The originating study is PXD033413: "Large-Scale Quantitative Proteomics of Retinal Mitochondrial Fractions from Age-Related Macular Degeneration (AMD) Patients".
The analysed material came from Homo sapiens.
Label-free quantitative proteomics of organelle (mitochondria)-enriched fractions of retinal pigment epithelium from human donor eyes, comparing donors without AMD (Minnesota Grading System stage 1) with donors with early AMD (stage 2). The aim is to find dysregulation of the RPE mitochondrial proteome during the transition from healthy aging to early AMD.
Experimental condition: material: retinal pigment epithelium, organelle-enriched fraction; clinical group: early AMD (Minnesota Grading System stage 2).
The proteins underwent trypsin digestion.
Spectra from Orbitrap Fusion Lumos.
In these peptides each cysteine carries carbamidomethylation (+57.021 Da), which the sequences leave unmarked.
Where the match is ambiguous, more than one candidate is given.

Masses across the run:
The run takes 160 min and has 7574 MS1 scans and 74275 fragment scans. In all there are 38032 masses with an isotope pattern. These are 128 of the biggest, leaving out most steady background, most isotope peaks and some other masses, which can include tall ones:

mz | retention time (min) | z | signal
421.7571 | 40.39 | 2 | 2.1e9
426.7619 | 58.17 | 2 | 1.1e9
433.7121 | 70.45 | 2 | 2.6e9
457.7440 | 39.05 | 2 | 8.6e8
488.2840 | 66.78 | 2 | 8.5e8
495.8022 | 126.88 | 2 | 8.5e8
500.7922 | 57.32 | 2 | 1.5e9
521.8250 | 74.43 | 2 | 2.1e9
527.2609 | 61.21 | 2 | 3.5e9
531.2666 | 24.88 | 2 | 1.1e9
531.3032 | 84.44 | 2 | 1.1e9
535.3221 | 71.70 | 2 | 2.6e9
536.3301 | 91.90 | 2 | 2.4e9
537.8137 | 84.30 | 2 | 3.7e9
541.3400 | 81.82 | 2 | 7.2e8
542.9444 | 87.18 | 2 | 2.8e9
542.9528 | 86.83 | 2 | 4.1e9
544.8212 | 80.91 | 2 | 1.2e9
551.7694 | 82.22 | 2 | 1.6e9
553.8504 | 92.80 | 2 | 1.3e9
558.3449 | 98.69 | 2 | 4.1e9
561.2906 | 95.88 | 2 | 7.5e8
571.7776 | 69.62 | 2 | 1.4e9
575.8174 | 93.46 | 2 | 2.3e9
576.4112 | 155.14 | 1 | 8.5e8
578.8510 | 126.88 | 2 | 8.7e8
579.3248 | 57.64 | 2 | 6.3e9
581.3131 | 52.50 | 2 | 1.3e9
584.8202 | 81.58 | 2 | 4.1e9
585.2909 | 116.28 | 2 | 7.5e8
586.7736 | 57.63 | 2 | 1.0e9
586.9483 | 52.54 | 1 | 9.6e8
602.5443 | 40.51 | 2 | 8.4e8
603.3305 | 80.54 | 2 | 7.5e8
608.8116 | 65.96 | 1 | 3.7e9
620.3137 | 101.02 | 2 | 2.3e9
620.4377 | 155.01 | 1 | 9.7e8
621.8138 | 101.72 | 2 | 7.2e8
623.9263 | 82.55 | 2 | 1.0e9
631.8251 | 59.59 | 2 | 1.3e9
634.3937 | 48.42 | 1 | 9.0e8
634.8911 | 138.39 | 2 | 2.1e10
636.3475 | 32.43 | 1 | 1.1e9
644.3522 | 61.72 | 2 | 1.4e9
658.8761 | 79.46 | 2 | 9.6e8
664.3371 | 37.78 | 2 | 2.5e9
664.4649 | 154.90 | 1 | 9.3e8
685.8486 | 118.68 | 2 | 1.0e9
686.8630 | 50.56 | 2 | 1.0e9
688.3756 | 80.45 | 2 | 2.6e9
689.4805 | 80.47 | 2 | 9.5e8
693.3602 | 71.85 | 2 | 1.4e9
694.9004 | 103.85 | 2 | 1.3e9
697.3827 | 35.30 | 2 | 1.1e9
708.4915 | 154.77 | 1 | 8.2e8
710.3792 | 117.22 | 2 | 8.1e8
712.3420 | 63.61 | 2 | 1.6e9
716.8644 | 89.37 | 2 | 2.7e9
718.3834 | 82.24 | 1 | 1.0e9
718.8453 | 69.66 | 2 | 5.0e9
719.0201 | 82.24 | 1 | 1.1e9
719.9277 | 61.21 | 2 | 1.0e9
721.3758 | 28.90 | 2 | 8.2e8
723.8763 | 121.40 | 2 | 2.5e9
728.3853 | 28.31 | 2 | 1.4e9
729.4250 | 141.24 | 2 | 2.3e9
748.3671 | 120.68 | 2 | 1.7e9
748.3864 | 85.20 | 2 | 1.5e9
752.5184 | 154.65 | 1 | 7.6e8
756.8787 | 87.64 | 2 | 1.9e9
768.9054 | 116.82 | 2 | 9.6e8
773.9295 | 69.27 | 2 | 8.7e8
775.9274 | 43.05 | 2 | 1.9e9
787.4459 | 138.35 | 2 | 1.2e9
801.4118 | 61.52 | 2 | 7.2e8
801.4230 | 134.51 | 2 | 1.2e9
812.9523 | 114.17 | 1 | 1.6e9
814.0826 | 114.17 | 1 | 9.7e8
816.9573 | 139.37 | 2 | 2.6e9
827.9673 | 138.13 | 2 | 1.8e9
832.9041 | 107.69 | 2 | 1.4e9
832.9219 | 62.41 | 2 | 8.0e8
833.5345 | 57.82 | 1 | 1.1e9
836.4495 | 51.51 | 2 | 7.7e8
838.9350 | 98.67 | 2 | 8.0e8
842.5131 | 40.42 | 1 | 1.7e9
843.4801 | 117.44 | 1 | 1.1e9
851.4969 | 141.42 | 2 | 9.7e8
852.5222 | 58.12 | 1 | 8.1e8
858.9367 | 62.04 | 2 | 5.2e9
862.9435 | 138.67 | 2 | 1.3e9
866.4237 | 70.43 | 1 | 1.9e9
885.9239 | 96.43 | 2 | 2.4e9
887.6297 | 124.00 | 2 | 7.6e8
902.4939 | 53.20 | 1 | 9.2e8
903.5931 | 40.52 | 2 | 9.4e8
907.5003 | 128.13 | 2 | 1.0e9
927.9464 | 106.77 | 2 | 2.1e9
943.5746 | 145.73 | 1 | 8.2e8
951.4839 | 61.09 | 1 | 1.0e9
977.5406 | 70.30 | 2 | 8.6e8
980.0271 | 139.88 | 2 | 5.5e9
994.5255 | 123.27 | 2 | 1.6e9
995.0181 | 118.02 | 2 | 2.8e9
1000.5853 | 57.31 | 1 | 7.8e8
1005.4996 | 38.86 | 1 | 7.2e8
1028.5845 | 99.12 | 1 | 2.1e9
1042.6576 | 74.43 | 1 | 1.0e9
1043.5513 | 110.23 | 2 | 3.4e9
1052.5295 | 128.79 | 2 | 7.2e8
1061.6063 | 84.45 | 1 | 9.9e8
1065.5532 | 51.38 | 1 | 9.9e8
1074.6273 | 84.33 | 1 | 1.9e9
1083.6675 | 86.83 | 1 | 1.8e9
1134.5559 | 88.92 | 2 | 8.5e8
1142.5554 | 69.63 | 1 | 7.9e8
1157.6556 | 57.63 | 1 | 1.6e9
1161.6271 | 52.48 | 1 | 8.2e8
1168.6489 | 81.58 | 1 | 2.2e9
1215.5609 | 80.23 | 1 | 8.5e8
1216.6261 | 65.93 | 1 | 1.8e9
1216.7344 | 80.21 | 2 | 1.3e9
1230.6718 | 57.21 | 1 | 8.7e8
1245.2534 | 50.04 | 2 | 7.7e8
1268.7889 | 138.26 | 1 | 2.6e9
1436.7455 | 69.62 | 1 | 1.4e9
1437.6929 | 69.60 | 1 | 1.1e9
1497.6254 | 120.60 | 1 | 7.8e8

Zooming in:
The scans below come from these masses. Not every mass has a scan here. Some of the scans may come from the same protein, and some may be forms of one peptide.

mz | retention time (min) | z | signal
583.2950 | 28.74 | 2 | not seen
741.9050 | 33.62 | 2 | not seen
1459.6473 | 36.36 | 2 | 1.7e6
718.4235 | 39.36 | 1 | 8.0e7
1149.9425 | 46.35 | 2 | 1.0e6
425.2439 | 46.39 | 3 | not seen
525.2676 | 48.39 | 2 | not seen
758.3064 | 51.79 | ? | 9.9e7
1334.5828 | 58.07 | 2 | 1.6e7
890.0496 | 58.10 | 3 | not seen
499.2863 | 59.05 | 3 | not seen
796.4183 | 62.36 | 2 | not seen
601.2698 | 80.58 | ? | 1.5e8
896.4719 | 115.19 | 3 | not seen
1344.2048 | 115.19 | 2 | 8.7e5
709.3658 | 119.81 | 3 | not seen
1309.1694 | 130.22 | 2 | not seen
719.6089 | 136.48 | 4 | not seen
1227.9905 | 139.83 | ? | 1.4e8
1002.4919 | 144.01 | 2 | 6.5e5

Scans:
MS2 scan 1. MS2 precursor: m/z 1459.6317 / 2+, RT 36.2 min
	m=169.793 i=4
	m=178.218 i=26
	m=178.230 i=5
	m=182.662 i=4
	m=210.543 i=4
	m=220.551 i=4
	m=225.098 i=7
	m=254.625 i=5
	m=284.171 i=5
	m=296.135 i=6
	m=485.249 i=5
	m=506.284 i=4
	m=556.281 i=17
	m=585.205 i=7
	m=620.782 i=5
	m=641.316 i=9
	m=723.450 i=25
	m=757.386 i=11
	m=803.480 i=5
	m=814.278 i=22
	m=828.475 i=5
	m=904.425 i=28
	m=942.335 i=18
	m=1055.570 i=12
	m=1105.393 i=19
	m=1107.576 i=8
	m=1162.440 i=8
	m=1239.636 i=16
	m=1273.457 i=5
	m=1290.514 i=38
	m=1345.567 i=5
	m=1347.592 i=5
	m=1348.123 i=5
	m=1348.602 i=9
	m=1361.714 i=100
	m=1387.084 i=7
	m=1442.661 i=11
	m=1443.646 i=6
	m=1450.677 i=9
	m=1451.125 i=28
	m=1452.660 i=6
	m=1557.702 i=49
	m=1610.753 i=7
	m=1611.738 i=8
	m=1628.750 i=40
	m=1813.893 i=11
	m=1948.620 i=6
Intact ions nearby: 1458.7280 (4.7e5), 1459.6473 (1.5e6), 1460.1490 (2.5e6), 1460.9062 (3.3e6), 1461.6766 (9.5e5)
Proposed peptide: SHACENDQYGKPGGCSDICLLANSHK [90%]
Peak labels: 225.098 -> b2, 284.171 -> y2, 296.135 -> b3, 485.249 -> y4, 556.281 -> y5, 585.205 -> b5, 814.278 -> b7, 942.335 -> b8, 1055.570 -> y9, 1105.393 -> b9, 1162.440 -> b10, 1290.514 -> b11, 1347.592 -> y24^2, 1451.125 -> prec-17^2, 1610.753 -> y15-18, 1611.738 -> y15-17, 1628.750 -> y15, 1813.893 -> y17

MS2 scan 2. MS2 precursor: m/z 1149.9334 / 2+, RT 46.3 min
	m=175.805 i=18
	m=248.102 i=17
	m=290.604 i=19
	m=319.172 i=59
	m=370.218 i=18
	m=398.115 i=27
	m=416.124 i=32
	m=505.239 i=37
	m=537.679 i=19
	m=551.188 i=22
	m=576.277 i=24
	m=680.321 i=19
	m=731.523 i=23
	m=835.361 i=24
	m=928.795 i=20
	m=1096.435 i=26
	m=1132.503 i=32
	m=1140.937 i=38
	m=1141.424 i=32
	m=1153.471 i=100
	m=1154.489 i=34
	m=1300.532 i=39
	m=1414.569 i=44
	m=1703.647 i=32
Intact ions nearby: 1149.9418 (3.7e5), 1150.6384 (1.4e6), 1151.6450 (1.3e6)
Proposed peptide: QCSGYCENFGTCQMAADGSR [90%]
Peak labels: 319.172 -> y3, 416.124 -> b4-17, 505.239 -> y5, 551.188 -> CENF internal, 576.277 -> y6, 835.361 -> y8, 1096.435 -> y10, 1140.937 -> prec-18^2, 1141.424 -> prec-17^2, 1153.471 -> y11, 1300.532 -> y12, 1414.569 -> y13, 1703.647 -> y15

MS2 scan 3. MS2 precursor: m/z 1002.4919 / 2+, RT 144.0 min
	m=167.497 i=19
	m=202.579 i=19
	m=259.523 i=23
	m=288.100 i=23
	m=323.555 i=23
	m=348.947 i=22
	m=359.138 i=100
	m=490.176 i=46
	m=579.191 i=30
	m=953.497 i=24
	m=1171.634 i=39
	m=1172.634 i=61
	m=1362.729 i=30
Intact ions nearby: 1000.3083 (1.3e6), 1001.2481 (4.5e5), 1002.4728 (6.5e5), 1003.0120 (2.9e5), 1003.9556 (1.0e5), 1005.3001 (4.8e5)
Proposed peptide: (+42.01)-MNAMLETPELPAVFDGVK [60%]
Peak labels: 288.100 -> b2, 359.138 -> b3, 490.176 -> b4, 1171.634 -> y11

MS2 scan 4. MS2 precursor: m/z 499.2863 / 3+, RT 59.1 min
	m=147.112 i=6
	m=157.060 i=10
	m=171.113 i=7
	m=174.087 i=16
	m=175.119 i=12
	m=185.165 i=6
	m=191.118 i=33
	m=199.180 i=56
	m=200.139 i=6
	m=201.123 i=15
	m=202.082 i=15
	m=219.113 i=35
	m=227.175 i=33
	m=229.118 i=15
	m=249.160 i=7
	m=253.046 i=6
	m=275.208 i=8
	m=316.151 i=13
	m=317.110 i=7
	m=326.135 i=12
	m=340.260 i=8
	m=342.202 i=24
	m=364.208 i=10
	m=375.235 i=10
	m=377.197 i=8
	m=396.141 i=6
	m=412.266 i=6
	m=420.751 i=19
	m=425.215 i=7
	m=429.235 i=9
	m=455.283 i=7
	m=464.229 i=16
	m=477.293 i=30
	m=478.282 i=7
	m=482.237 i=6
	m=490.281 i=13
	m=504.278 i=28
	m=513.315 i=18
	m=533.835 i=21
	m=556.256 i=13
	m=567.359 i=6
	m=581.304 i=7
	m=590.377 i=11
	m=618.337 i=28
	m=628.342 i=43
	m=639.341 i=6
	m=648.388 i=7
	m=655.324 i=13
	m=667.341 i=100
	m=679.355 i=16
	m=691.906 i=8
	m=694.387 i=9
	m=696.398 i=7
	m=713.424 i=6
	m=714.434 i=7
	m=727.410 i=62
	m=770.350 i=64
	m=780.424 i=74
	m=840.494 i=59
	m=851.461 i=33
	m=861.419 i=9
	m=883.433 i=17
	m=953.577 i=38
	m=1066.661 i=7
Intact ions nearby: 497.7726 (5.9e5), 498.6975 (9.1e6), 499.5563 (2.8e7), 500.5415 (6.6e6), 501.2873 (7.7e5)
Proposed peptide: NSDLLLLVDTHKK [99%]
Peak labels: 147.112 -> y1, 174.087 -> a2, 202.082 -> b2, 275.208 -> y2, 316.151 -> SDL internal, 317.110 -> b3, 340.260 -> LLL internal, 342.202 -> DLL internal, 364.208 -> y6^2, 412.266 -> y3, 420.751 -> y7^2, 429.235 -> SDLL internal, 477.293 -> y8^2, 482.237 -> DTHK internal, 513.315 -> y4, 533.835 -> y9^2, 590.377 -> y10^2, 628.342 -> y5, 639.341 -> b6-17, 727.410 -> y6, 840.494 -> y7, 953.577 -> y8, 1066.661 -> y9
Looks chimeric with: FAIYETVR, charge 2, m/z 499.77; its peaks: 175.119 -> y1, 219.113 -> b2, 375.235 -> y3, 504.278 -> y4, 667.341 -> y5, 780.424 -> y6, 851.461 -> y7

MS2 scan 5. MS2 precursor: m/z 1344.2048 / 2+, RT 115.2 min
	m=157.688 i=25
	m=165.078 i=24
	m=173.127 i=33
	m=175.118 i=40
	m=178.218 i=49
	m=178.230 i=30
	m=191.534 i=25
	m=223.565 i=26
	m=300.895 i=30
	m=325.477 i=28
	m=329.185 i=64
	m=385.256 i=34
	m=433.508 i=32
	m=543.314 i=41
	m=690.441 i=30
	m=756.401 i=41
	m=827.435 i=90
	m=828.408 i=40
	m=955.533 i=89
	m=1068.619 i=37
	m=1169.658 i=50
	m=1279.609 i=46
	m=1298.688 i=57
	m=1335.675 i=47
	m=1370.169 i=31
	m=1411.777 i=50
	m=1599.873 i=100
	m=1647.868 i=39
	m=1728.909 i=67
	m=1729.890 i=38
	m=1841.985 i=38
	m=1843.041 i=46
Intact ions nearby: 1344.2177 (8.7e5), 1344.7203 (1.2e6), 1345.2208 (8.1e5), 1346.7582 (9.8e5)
Proposed peptide: TVQLTSSELESTLETLKAENQPIR [99%]
Peak labels: 173.127 -> a2, 175.118 -> y1, 329.185 -> b3, 385.256 -> y3, 543.314 -> b5, 756.401 -> y6, 827.435 -> y7, 828.408 -> b8-18, 955.533 -> y8, 1068.619 -> y9, 1169.658 -> y10, 1298.688 -> y11, 1335.675 -> prec-17^2, 1411.777 -> y12, 1599.873 -> y14, 1728.909 -> y15, 1841.985 -> y16

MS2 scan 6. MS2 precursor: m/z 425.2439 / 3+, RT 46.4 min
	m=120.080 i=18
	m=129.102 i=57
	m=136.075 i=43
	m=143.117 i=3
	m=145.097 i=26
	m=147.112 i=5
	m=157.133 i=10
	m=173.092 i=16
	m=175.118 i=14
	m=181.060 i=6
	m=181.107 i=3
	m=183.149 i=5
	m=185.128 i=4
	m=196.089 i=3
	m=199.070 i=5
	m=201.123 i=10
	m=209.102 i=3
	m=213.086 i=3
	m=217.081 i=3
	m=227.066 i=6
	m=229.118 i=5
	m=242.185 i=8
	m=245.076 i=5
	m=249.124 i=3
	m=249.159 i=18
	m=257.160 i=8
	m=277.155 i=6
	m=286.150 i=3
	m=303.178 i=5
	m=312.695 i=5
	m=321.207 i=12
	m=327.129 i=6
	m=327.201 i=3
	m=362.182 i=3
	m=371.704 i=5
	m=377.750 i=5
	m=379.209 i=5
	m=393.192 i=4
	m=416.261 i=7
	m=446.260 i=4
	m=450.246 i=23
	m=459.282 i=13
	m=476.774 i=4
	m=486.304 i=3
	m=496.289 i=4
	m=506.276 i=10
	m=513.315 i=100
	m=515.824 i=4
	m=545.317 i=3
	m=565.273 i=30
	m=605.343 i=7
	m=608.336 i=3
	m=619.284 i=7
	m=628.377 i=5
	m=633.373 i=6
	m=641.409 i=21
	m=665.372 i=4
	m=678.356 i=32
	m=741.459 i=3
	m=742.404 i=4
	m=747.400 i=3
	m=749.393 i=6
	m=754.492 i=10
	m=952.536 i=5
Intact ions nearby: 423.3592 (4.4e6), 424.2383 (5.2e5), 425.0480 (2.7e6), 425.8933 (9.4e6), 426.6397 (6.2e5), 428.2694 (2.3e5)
Proposed peptide: LAHPLHVISMR [90%]
Peak labels: 157.133 -> a2, 175.118 -> y1, 185.128 -> b2, 303.178 -> y5^2, 371.704 -> y6^2, 393.192 -> y3, 476.774 -> y8^2, 506.276 -> y4, 605.343 -> y5, 742.404 -> y6, 952.536 -> y8

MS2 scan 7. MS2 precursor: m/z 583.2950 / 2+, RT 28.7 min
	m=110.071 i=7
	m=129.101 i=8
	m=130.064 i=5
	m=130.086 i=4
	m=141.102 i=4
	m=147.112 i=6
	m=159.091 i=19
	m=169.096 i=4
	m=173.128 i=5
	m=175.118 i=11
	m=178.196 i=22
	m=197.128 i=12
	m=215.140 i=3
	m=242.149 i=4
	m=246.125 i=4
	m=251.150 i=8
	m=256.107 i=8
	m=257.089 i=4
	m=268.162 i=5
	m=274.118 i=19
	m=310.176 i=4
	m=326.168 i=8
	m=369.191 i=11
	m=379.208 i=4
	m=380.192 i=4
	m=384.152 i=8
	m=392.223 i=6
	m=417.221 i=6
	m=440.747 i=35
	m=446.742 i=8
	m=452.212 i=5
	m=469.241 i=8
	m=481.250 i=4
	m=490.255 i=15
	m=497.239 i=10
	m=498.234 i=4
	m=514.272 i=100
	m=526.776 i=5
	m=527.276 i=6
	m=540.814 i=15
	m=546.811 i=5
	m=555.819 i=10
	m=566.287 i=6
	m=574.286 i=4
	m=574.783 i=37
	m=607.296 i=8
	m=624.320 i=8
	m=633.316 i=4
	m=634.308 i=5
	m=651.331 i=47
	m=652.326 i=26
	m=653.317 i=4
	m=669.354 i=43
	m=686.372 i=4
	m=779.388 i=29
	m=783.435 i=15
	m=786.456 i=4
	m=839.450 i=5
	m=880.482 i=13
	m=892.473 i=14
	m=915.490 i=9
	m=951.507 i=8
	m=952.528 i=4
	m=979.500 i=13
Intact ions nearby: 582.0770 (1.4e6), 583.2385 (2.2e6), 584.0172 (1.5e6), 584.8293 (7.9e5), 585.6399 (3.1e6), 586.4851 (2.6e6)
Proposed peptide: WSIQHPGGQR [99%]
Peak labels: 110.071 -> immonium H, 159.091 -> immonium W, 175.118 -> y1, 242.149 -> IQ internal, 246.125 -> a2, 256.107 -> b2-18, 274.118 -> b2, 326.168 -> y6^2, 369.191 -> b3-18, 379.208 -> IQH internal, 417.221 -> y4, 446.742 -> y8^2, 481.250 -> y9-18^2, 490.255 -> y9^2, 497.239 -> y5-17, 498.234 -> b4-17, 514.272 -> y5, 574.286 -> prec-18^2, 574.783 -> prec-17^2, 624.320 -> a5, 634.308 -> b5-18, 651.331 -> y6, 652.326 -> b5, 779.388 -> y7, 892.473 -> y8, 979.500 -> y9

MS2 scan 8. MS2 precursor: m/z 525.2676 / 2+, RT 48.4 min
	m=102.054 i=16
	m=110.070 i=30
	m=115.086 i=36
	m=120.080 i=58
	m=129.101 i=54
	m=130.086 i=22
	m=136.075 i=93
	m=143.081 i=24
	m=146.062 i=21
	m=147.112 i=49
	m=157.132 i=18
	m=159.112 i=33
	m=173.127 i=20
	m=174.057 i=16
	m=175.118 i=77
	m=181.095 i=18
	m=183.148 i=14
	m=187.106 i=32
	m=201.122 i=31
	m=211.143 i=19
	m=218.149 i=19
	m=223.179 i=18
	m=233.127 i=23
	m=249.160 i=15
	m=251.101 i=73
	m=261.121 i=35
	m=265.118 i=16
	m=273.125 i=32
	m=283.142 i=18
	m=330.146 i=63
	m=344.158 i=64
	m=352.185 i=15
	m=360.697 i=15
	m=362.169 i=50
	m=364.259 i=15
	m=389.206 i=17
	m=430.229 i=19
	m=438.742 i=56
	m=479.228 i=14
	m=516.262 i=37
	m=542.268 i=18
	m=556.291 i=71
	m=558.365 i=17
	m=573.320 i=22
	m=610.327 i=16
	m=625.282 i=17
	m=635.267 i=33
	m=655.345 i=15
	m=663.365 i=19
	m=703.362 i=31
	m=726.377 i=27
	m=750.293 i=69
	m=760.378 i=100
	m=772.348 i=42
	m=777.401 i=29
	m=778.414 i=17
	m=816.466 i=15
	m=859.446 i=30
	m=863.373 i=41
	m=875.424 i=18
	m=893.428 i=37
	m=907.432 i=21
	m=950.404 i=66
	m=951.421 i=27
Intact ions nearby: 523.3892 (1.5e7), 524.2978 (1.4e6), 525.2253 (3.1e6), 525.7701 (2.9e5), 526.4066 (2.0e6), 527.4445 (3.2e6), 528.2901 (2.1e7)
Proposed peptide: (+42.01)-MVGFGANRR [98%]
Peak labels: 120.080 -> immonium F, 146.062 -> a1, 174.057 -> b1, 175.118 -> y1, 273.125 -> b2, 330.146 -> b3, 352.185 -> y6-17^2, 360.697 -> y6^2, 389.206 -> y7^2, 430.229 -> y8-17^2, 438.742 -> y8^2, 516.262 -> prec-18^2, 556.291 -> y5-17, 573.320 -> y5, 703.362 -> y6-17, 760.378 -> y7-17, 777.401 -> y7, 859.446 -> y8-17, 875.424 -> b8

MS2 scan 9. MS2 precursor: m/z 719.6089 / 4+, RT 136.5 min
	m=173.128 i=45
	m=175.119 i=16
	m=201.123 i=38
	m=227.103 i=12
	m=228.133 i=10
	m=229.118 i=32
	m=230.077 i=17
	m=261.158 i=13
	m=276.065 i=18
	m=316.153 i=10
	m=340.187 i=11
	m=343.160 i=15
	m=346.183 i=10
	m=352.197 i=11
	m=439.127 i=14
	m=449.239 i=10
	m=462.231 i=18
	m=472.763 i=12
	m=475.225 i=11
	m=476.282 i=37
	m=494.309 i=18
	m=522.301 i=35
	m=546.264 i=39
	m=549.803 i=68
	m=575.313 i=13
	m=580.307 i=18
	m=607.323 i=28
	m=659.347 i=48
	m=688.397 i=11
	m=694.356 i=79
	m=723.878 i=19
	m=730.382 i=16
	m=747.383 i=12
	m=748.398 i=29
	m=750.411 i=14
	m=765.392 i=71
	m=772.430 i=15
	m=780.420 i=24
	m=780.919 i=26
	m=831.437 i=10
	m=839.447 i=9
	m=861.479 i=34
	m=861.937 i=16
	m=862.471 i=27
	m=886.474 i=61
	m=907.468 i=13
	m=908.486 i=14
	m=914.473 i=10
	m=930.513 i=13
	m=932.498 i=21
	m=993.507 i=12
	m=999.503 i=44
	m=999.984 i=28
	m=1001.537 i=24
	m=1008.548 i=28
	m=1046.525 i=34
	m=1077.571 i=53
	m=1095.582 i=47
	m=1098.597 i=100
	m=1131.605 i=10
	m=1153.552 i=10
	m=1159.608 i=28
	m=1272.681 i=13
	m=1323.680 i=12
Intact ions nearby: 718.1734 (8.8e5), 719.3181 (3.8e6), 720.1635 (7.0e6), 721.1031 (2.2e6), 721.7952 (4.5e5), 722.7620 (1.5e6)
Proposed peptide: IKEETLNDKVEFLYCDLASMTSIR [90%]
Peak labels: 175.119 -> y1, 343.160 -> LND internal, 439.127 -> YCD internal, 476.282 -> y4, 607.323 -> y5, 694.356 -> y6, 723.878 -> b12^2, 747.383 -> y7-18, 765.392 -> y7, 780.420 -> b13^2, 780.919 -> b13^2 13C, 993.507 -> y9
Looks chimeric with: ERFSPLTTNLINLLAENGR, charge 3, m/z 720.06; its peaks: 346.183 -> y3, 475.225 -> y4, 546.264 -> y5, 659.347 -> y6, 772.430 -> y7, 831.437 -> b7, 886.474 -> y8, 1046.525 -> b9, 1159.608 -> b10

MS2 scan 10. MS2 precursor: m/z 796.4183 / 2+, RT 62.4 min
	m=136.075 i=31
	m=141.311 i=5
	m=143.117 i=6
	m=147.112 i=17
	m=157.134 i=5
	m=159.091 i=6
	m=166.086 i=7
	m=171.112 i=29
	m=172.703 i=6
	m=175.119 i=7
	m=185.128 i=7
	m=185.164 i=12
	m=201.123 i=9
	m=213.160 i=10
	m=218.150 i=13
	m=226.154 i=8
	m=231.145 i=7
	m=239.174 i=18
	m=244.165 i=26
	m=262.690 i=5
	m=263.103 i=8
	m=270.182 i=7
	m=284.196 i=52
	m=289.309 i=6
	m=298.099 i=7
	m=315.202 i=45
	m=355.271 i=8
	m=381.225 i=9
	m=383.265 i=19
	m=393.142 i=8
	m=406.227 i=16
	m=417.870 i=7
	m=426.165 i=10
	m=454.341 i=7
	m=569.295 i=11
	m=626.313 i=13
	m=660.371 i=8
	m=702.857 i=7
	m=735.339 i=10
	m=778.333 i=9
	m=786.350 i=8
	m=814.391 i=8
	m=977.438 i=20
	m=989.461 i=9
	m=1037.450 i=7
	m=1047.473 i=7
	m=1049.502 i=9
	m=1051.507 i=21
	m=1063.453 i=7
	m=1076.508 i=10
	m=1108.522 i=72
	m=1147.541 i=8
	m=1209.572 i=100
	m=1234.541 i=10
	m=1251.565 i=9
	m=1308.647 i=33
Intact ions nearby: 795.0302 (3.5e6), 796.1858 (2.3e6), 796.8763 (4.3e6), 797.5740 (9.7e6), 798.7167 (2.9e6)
Proposed peptide: VAIVTGGTD(-18.01)GIGYSTAK [65%]; or VAIVTGGT(-18.01)DGIGYSTAK [25%]
Peak labels for the first candidate: 136.075 -> immonium Y, 143.117 -> a2, 147.112 -> y1, 157.134 -> AI-28 internal, 171.112 -> b2, 185.128 -> AI internal, 185.164 -> IV-28 internal, 201.123 -> y2-17, 213.160 -> IV internal, 218.150 -> y2, 284.196 -> b3, 355.271 -> a4, 383.265 -> b4, 406.227 -> y4, 569.295 -> y5, 626.313 -> y6, 702.857 -> y15-17^2, 1051.507 -> y11, 1108.522 -> y12, 1209.572 -> y13, 1308.647 -> y14

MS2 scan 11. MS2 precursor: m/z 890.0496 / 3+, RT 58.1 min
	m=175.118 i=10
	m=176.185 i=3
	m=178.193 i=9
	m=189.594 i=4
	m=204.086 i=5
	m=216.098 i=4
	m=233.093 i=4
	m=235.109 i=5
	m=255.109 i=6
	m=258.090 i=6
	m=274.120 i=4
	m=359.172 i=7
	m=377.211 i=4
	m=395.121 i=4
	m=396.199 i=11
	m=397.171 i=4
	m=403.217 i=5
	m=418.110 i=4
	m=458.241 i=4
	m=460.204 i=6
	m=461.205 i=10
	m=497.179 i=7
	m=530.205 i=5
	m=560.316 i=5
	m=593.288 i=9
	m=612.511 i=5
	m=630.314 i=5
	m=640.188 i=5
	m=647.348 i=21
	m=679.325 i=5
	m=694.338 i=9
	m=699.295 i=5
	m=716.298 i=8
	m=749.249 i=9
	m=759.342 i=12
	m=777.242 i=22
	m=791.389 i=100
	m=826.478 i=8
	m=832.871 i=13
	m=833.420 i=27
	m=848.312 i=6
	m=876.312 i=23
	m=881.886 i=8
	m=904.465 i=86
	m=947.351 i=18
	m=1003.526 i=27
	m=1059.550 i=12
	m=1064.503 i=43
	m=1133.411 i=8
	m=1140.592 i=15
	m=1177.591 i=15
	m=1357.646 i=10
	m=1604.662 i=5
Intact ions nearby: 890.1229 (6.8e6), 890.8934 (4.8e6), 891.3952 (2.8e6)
Proposed peptide: GTNPCSVNNGDCSQLCLPTSETTR [90%]
Peak labels: 175.118 -> y1, 216.098 -> TN internal, 255.109 -> b3-18, 258.090 -> PC internal, 274.120 -> LC internal, 377.211 -> y3, 396.199 -> y7^2, 530.205 -> b5, 593.288 -> y5, 694.338 -> y6, 716.298 -> b7, 791.389 -> y7, 904.465 -> y8, 1064.503 -> y9, 1177.591 -> y10, 1604.662 -> b15
Looks chimeric with: DFCGCHVAWSGSQLR, charge 2, m/z 890.39; its peaks: 560.316 -> y5, 640.188 -> b5, 647.348 -> y6, 777.242 -> b6, 833.420 -> y7, 876.312 -> b7, 947.351 -> b8, 1003.526 -> y9, 1140.592 -> y10, 1357.646 -> y12

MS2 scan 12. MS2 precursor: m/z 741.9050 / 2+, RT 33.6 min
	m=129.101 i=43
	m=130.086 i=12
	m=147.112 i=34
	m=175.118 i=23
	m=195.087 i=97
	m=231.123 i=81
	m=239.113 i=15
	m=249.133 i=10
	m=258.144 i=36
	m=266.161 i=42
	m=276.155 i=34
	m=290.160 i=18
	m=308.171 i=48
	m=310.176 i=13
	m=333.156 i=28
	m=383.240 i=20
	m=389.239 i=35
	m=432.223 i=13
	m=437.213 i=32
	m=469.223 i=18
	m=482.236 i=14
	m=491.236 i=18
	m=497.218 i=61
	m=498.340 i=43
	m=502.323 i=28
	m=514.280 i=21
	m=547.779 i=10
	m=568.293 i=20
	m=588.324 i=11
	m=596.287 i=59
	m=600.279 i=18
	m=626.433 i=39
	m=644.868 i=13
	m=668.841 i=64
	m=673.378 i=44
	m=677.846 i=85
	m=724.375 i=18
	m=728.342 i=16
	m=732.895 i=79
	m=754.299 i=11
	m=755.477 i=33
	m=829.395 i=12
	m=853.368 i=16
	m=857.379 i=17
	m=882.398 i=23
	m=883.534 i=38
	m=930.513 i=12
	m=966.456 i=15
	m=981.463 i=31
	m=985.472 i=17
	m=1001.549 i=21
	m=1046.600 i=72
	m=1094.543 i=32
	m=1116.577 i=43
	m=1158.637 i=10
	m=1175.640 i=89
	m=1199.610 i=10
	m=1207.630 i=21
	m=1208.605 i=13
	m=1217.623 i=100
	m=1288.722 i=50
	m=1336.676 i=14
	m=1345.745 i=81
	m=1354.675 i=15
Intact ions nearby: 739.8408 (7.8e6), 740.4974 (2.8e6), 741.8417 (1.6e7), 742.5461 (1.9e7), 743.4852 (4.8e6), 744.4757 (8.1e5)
Proposed peptide: HGIEYQEKPLLR [99%]
Peak labels: 175.118 -> y1, 195.087 -> b2, 258.144 -> EK internal, 290.160 -> b3-18, 308.171 -> b3, 437.213 -> b4, 498.340 -> y4, 588.324 -> y9^2, 600.279 -> b5, 626.433 -> y5, 644.868 -> y10^2, 673.378 -> y11^2, 728.342 -> b6, 732.895 -> prec-18^2, 755.477 -> y6, 857.379 -> b7, 883.534 -> y7, 985.472 -> b8, 1046.600 -> y8, 1175.640 -> y9, 1288.722 -> y10, 1345.745 -> y11

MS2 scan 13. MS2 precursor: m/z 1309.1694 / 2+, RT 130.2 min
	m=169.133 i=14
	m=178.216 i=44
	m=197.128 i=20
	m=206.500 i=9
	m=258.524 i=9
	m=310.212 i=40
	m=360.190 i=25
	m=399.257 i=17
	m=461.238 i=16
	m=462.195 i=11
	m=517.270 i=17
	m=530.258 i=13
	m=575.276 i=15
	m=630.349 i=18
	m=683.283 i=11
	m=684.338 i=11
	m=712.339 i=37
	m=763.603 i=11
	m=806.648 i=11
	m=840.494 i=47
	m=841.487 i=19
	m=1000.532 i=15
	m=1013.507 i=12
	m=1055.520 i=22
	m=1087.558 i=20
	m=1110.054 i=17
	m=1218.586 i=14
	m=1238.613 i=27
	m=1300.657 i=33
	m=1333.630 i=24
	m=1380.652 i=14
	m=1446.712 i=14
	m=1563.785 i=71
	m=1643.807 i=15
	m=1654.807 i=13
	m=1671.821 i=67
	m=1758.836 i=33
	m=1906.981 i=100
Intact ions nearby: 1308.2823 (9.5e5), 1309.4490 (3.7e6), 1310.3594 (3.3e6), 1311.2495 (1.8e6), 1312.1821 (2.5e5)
Proposed peptide: LTLAPVYTSPQLDMSCPLLQQNK [99%]
Peak labels: 197.128 -> b2-18, 310.212 -> b3-18, 360.190 -> PVY internal, 399.257 -> b4, 461.238 -> PVYT internal, 517.270 -> y4, 630.349 -> y5, 840.494 -> y7, 841.487 -> b8-18, 1000.532 -> y8, 1087.558 -> y9, 1110.054 -> y19^2, 1218.586 -> y10, 1300.657 -> prec-17^2, 1333.630 -> y11, 1446.712 -> y12, 1654.807 -> y14-17, 1671.821 -> y14, 1758.836 -> y15
Looks chimeric with: EFANIHPFVPLDQAQGYQQLFR, charge 2, m/z 1309.66; its peaks: 462.195 -> b4, 712.339 -> b6, 1563.785 -> y13, 1906.981 -> y16

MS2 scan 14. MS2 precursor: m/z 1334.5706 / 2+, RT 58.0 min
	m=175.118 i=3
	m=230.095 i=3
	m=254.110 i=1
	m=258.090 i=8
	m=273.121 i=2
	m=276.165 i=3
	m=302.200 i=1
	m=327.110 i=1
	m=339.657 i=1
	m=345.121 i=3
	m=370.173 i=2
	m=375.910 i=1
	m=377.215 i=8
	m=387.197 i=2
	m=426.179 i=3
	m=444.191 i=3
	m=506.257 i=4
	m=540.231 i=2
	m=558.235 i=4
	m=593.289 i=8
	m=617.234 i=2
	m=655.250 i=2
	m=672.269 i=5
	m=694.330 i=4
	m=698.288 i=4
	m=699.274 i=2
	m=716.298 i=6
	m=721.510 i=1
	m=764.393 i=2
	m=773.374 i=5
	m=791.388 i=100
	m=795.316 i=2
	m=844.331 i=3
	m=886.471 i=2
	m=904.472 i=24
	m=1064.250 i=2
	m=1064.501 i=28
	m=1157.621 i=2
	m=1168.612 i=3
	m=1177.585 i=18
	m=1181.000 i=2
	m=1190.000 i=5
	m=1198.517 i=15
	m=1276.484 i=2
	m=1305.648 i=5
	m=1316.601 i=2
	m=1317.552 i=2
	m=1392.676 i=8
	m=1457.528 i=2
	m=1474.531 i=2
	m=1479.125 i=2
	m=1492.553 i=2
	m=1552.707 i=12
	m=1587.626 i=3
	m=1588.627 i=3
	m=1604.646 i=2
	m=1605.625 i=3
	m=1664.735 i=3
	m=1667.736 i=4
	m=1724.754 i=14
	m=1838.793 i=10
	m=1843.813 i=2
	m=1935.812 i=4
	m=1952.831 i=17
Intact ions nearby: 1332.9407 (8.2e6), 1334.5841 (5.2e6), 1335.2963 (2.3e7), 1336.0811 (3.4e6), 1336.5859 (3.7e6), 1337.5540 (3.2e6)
Same neutral mass as scan 11, in a different charge state and at about the same time. The peaks in common include that scan's y1, y3, y5, y6, y7, y8, y9 and y10.
Proposed peptide: GTNPCSVNNGDCSQLCLPTSETTR [99%]
Peak labels: 175.118 -> y1, 230.095 -> PC-28 internal, 258.090 -> PC internal, 273.121 -> b3, 276.165 -> y2, 327.110 -> PCS-18 internal, 345.121 -> PCS internal, 370.173 -> b4, 377.215 -> y3, 444.191 -> PCSV internal, 506.257 -> y4, 558.235 -> PCSVN internal, 593.289 -> y5, 617.234 -> b6, 694.330 -> y6, 698.288 -> b7-18, 699.274 -> b7-17, 716.298 -> b7, 773.374 -> y7-18, 791.388 -> y7, 886.471 -> y8-18, 904.472 -> y8, 1064.501 -> y9, 1177.585 -> y10, 1190.000 -> y21-17^2, 1198.517 -> y21^2, 1305.648 -> y11, 1392.676 -> y12, 1474.531 -> b14-17, 1552.707 -> y13, 1587.626 -> b15-17, 1588.627 -> b15-17 13C, 1604.646 -> b15, 1667.736 -> y14, 1724.754 -> y15, 1838.793 -> y16, 1935.812 -> y17-17, 1952.831 -> y17

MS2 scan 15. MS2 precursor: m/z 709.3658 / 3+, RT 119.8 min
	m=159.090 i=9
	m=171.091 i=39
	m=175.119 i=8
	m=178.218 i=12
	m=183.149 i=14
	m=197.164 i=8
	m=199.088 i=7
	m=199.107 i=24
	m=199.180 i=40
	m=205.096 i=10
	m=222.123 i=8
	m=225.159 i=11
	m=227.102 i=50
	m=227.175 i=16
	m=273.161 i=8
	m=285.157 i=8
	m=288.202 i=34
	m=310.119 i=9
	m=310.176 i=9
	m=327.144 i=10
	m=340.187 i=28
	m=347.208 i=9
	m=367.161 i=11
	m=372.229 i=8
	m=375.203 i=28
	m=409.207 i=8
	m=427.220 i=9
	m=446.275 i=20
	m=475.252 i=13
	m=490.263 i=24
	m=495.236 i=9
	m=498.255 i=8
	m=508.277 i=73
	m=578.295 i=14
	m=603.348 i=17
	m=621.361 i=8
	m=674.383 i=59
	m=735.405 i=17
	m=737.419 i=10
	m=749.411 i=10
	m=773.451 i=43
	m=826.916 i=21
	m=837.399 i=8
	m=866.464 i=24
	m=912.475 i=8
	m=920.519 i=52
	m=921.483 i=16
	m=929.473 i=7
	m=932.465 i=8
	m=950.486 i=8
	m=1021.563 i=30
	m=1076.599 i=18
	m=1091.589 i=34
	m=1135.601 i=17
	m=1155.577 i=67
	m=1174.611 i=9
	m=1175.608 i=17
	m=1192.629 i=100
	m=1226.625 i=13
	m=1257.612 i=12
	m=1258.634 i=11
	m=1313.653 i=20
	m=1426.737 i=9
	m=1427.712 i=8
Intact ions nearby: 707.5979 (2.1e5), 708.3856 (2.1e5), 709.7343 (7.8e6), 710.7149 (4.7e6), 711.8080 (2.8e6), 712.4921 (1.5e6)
Proposed peptide: GLFGVPELSAPEGFHIAQEK [90%]
Peak labels: 347.208 -> a4, 375.203 -> b4, 475.252 -> y4, 578.295 -> y10^2, 826.916 -> y15^2, 912.475 -> y8-17, 929.473 -> y8, 1155.577 -> y10, 1226.625 -> y11, 1313.653 -> y12, 1426.737 -> y13
Looks chimeric with: VKTYTDELTPIESAVSVFK, charge 3, m/z 709.71; its peaks: 737.419 -> y7, 837.399 -> b7, 866.464 -> y8, 950.486 -> b8, 1076.599 -> y10

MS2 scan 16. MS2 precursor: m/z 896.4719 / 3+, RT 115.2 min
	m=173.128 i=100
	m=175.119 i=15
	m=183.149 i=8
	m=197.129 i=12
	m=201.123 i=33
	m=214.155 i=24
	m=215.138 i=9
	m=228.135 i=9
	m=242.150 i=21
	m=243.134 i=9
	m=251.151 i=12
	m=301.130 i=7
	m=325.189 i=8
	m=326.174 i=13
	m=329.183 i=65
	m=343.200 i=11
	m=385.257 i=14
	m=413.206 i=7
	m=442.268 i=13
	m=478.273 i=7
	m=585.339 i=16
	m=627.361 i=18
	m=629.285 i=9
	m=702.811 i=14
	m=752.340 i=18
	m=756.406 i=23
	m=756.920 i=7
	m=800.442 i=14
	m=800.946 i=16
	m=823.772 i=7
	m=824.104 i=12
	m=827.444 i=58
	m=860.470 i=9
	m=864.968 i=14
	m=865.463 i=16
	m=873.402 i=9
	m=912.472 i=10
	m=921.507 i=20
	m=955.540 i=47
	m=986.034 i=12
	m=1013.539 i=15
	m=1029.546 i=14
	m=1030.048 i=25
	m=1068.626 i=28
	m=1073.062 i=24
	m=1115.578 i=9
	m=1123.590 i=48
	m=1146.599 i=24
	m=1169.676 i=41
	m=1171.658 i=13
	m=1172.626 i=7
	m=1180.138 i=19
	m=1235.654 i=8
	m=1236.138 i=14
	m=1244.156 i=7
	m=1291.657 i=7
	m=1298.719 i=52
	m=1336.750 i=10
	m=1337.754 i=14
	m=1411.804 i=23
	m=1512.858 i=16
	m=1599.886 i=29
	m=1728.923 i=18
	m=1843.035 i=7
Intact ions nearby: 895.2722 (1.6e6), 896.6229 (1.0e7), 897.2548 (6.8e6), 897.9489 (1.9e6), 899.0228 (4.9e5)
The same neutral mass as scan 5, at another charge and at about the same time. The peaks in common include that scan's y6, y7, y8, y9, y10, y12, y14 and y15.
Proposed peptide: TVQLTSSELESTLETLKAENQPIR [99%]
Peak labels: 173.128 -> a2, 175.119 -> y1, 201.123 -> b2, 214.155 -> QL-28 internal, 228.135 -> VQ internal, 242.150 -> QL internal, 243.134 -> EL internal, 325.189 -> QLT-18 internal, 329.183 -> b3, 343.200 -> QLT internal, 385.257 -> y3, 442.268 -> b4, 478.273 -> y8^2, 585.339 -> y10^2, 627.361 -> y5, 756.406 -> y6, 756.920 -> y13^2, 800.442 -> y14^2, 800.946 -> y14^2 13C, 827.444 -> y7, 864.968 -> y15^2, 865.463 -> y15^2 13C, 921.507 -> y16^2, 955.540 -> y8, 986.034 -> y17^2, 1029.546 -> y18^2, 1030.048 -> y18^2 13C, 1068.626 -> y9, 1073.062 -> y19^2, 1123.590 -> y20^2, 1169.676 -> y10, 1180.138 -> y21^2, 1235.654 -> y22-17^2, 1244.156 -> y22^2, 1298.719 -> y11, 1411.804 -> y12, 1512.858 -> y13, 1599.886 -> y14, 1728.923 -> y15

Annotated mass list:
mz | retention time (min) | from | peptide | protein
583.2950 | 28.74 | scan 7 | WSIQHPGGQR | FADS2
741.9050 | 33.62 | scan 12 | HGIEYQEKPLLR | FADS2
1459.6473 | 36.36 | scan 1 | SHACENDQYGKPGGCSDICLLANSHK | LRP1
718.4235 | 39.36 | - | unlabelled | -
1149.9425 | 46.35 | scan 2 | QCSGYCENFGTCQMAADGSR | LRP1
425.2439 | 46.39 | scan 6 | LAHPLHVISMR | MTCH1
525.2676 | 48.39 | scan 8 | (+42.01)-MVGFGANRR | GOLM2
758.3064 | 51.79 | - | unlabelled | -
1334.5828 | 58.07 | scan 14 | GTNPCSVNNGDCSQLCLPTSETTR | LRP1
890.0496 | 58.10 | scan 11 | GTNPCSVNNGDCSQLCLPTSETTR | LRP1
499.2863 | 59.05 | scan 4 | NSDLLLLVDTHKK | GOLM2
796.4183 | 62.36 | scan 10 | VAIVTGGTD(-18.01)GIGYSTAK (site uncertain) | DHRSX
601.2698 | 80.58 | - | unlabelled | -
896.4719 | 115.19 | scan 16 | TVQLTSSELESTLETLKAENQPIR | LRPPRC
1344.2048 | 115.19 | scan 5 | TVQLTSSELESTLETLKAENQPIR | LRPPRC
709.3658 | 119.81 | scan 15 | GLFGVPELSAPEGFHIAQEK | MIPEP
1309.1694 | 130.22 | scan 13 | LTLAPVYTSPQLDMSCPLLQQNK | NUP210
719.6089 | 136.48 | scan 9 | IKEETLNDKVEFLYCDLASMTSIR | DHRSX
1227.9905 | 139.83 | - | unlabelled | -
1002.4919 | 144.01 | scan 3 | (+42.01)-MNAMLETPELPAVFDGVK (uncertain) | ABHD2, if the peptide is right

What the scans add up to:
- Scans 1, 2, 11 and 14: 3 peptides of Prolow-density lipoprotein receptor-related protein 1 (LRP1, Q07954). These scans cover residues 475-500, 1846-1869 and 4307-4326 of its 4544 residues.
- Scans 4 and 8: 2 peptides of Protein GOLM2 (GOLM2, Q6P4E1). These scans cover residues 1-9 and 67-79 of its 436 residues.
- Scans 7 and 12: 2 peptides of Acyl-CoA 6-desaturase (FADS2, O95864). These scans cover residues 49-58 and 410-421 of its 444 residues.
- Scans 9 and 10: 2 peptides of Polyprenol dehydrogenase (DHRSX, Q8N5I4). These scans cover residues 45-61 and 87-110 of its 330 residues.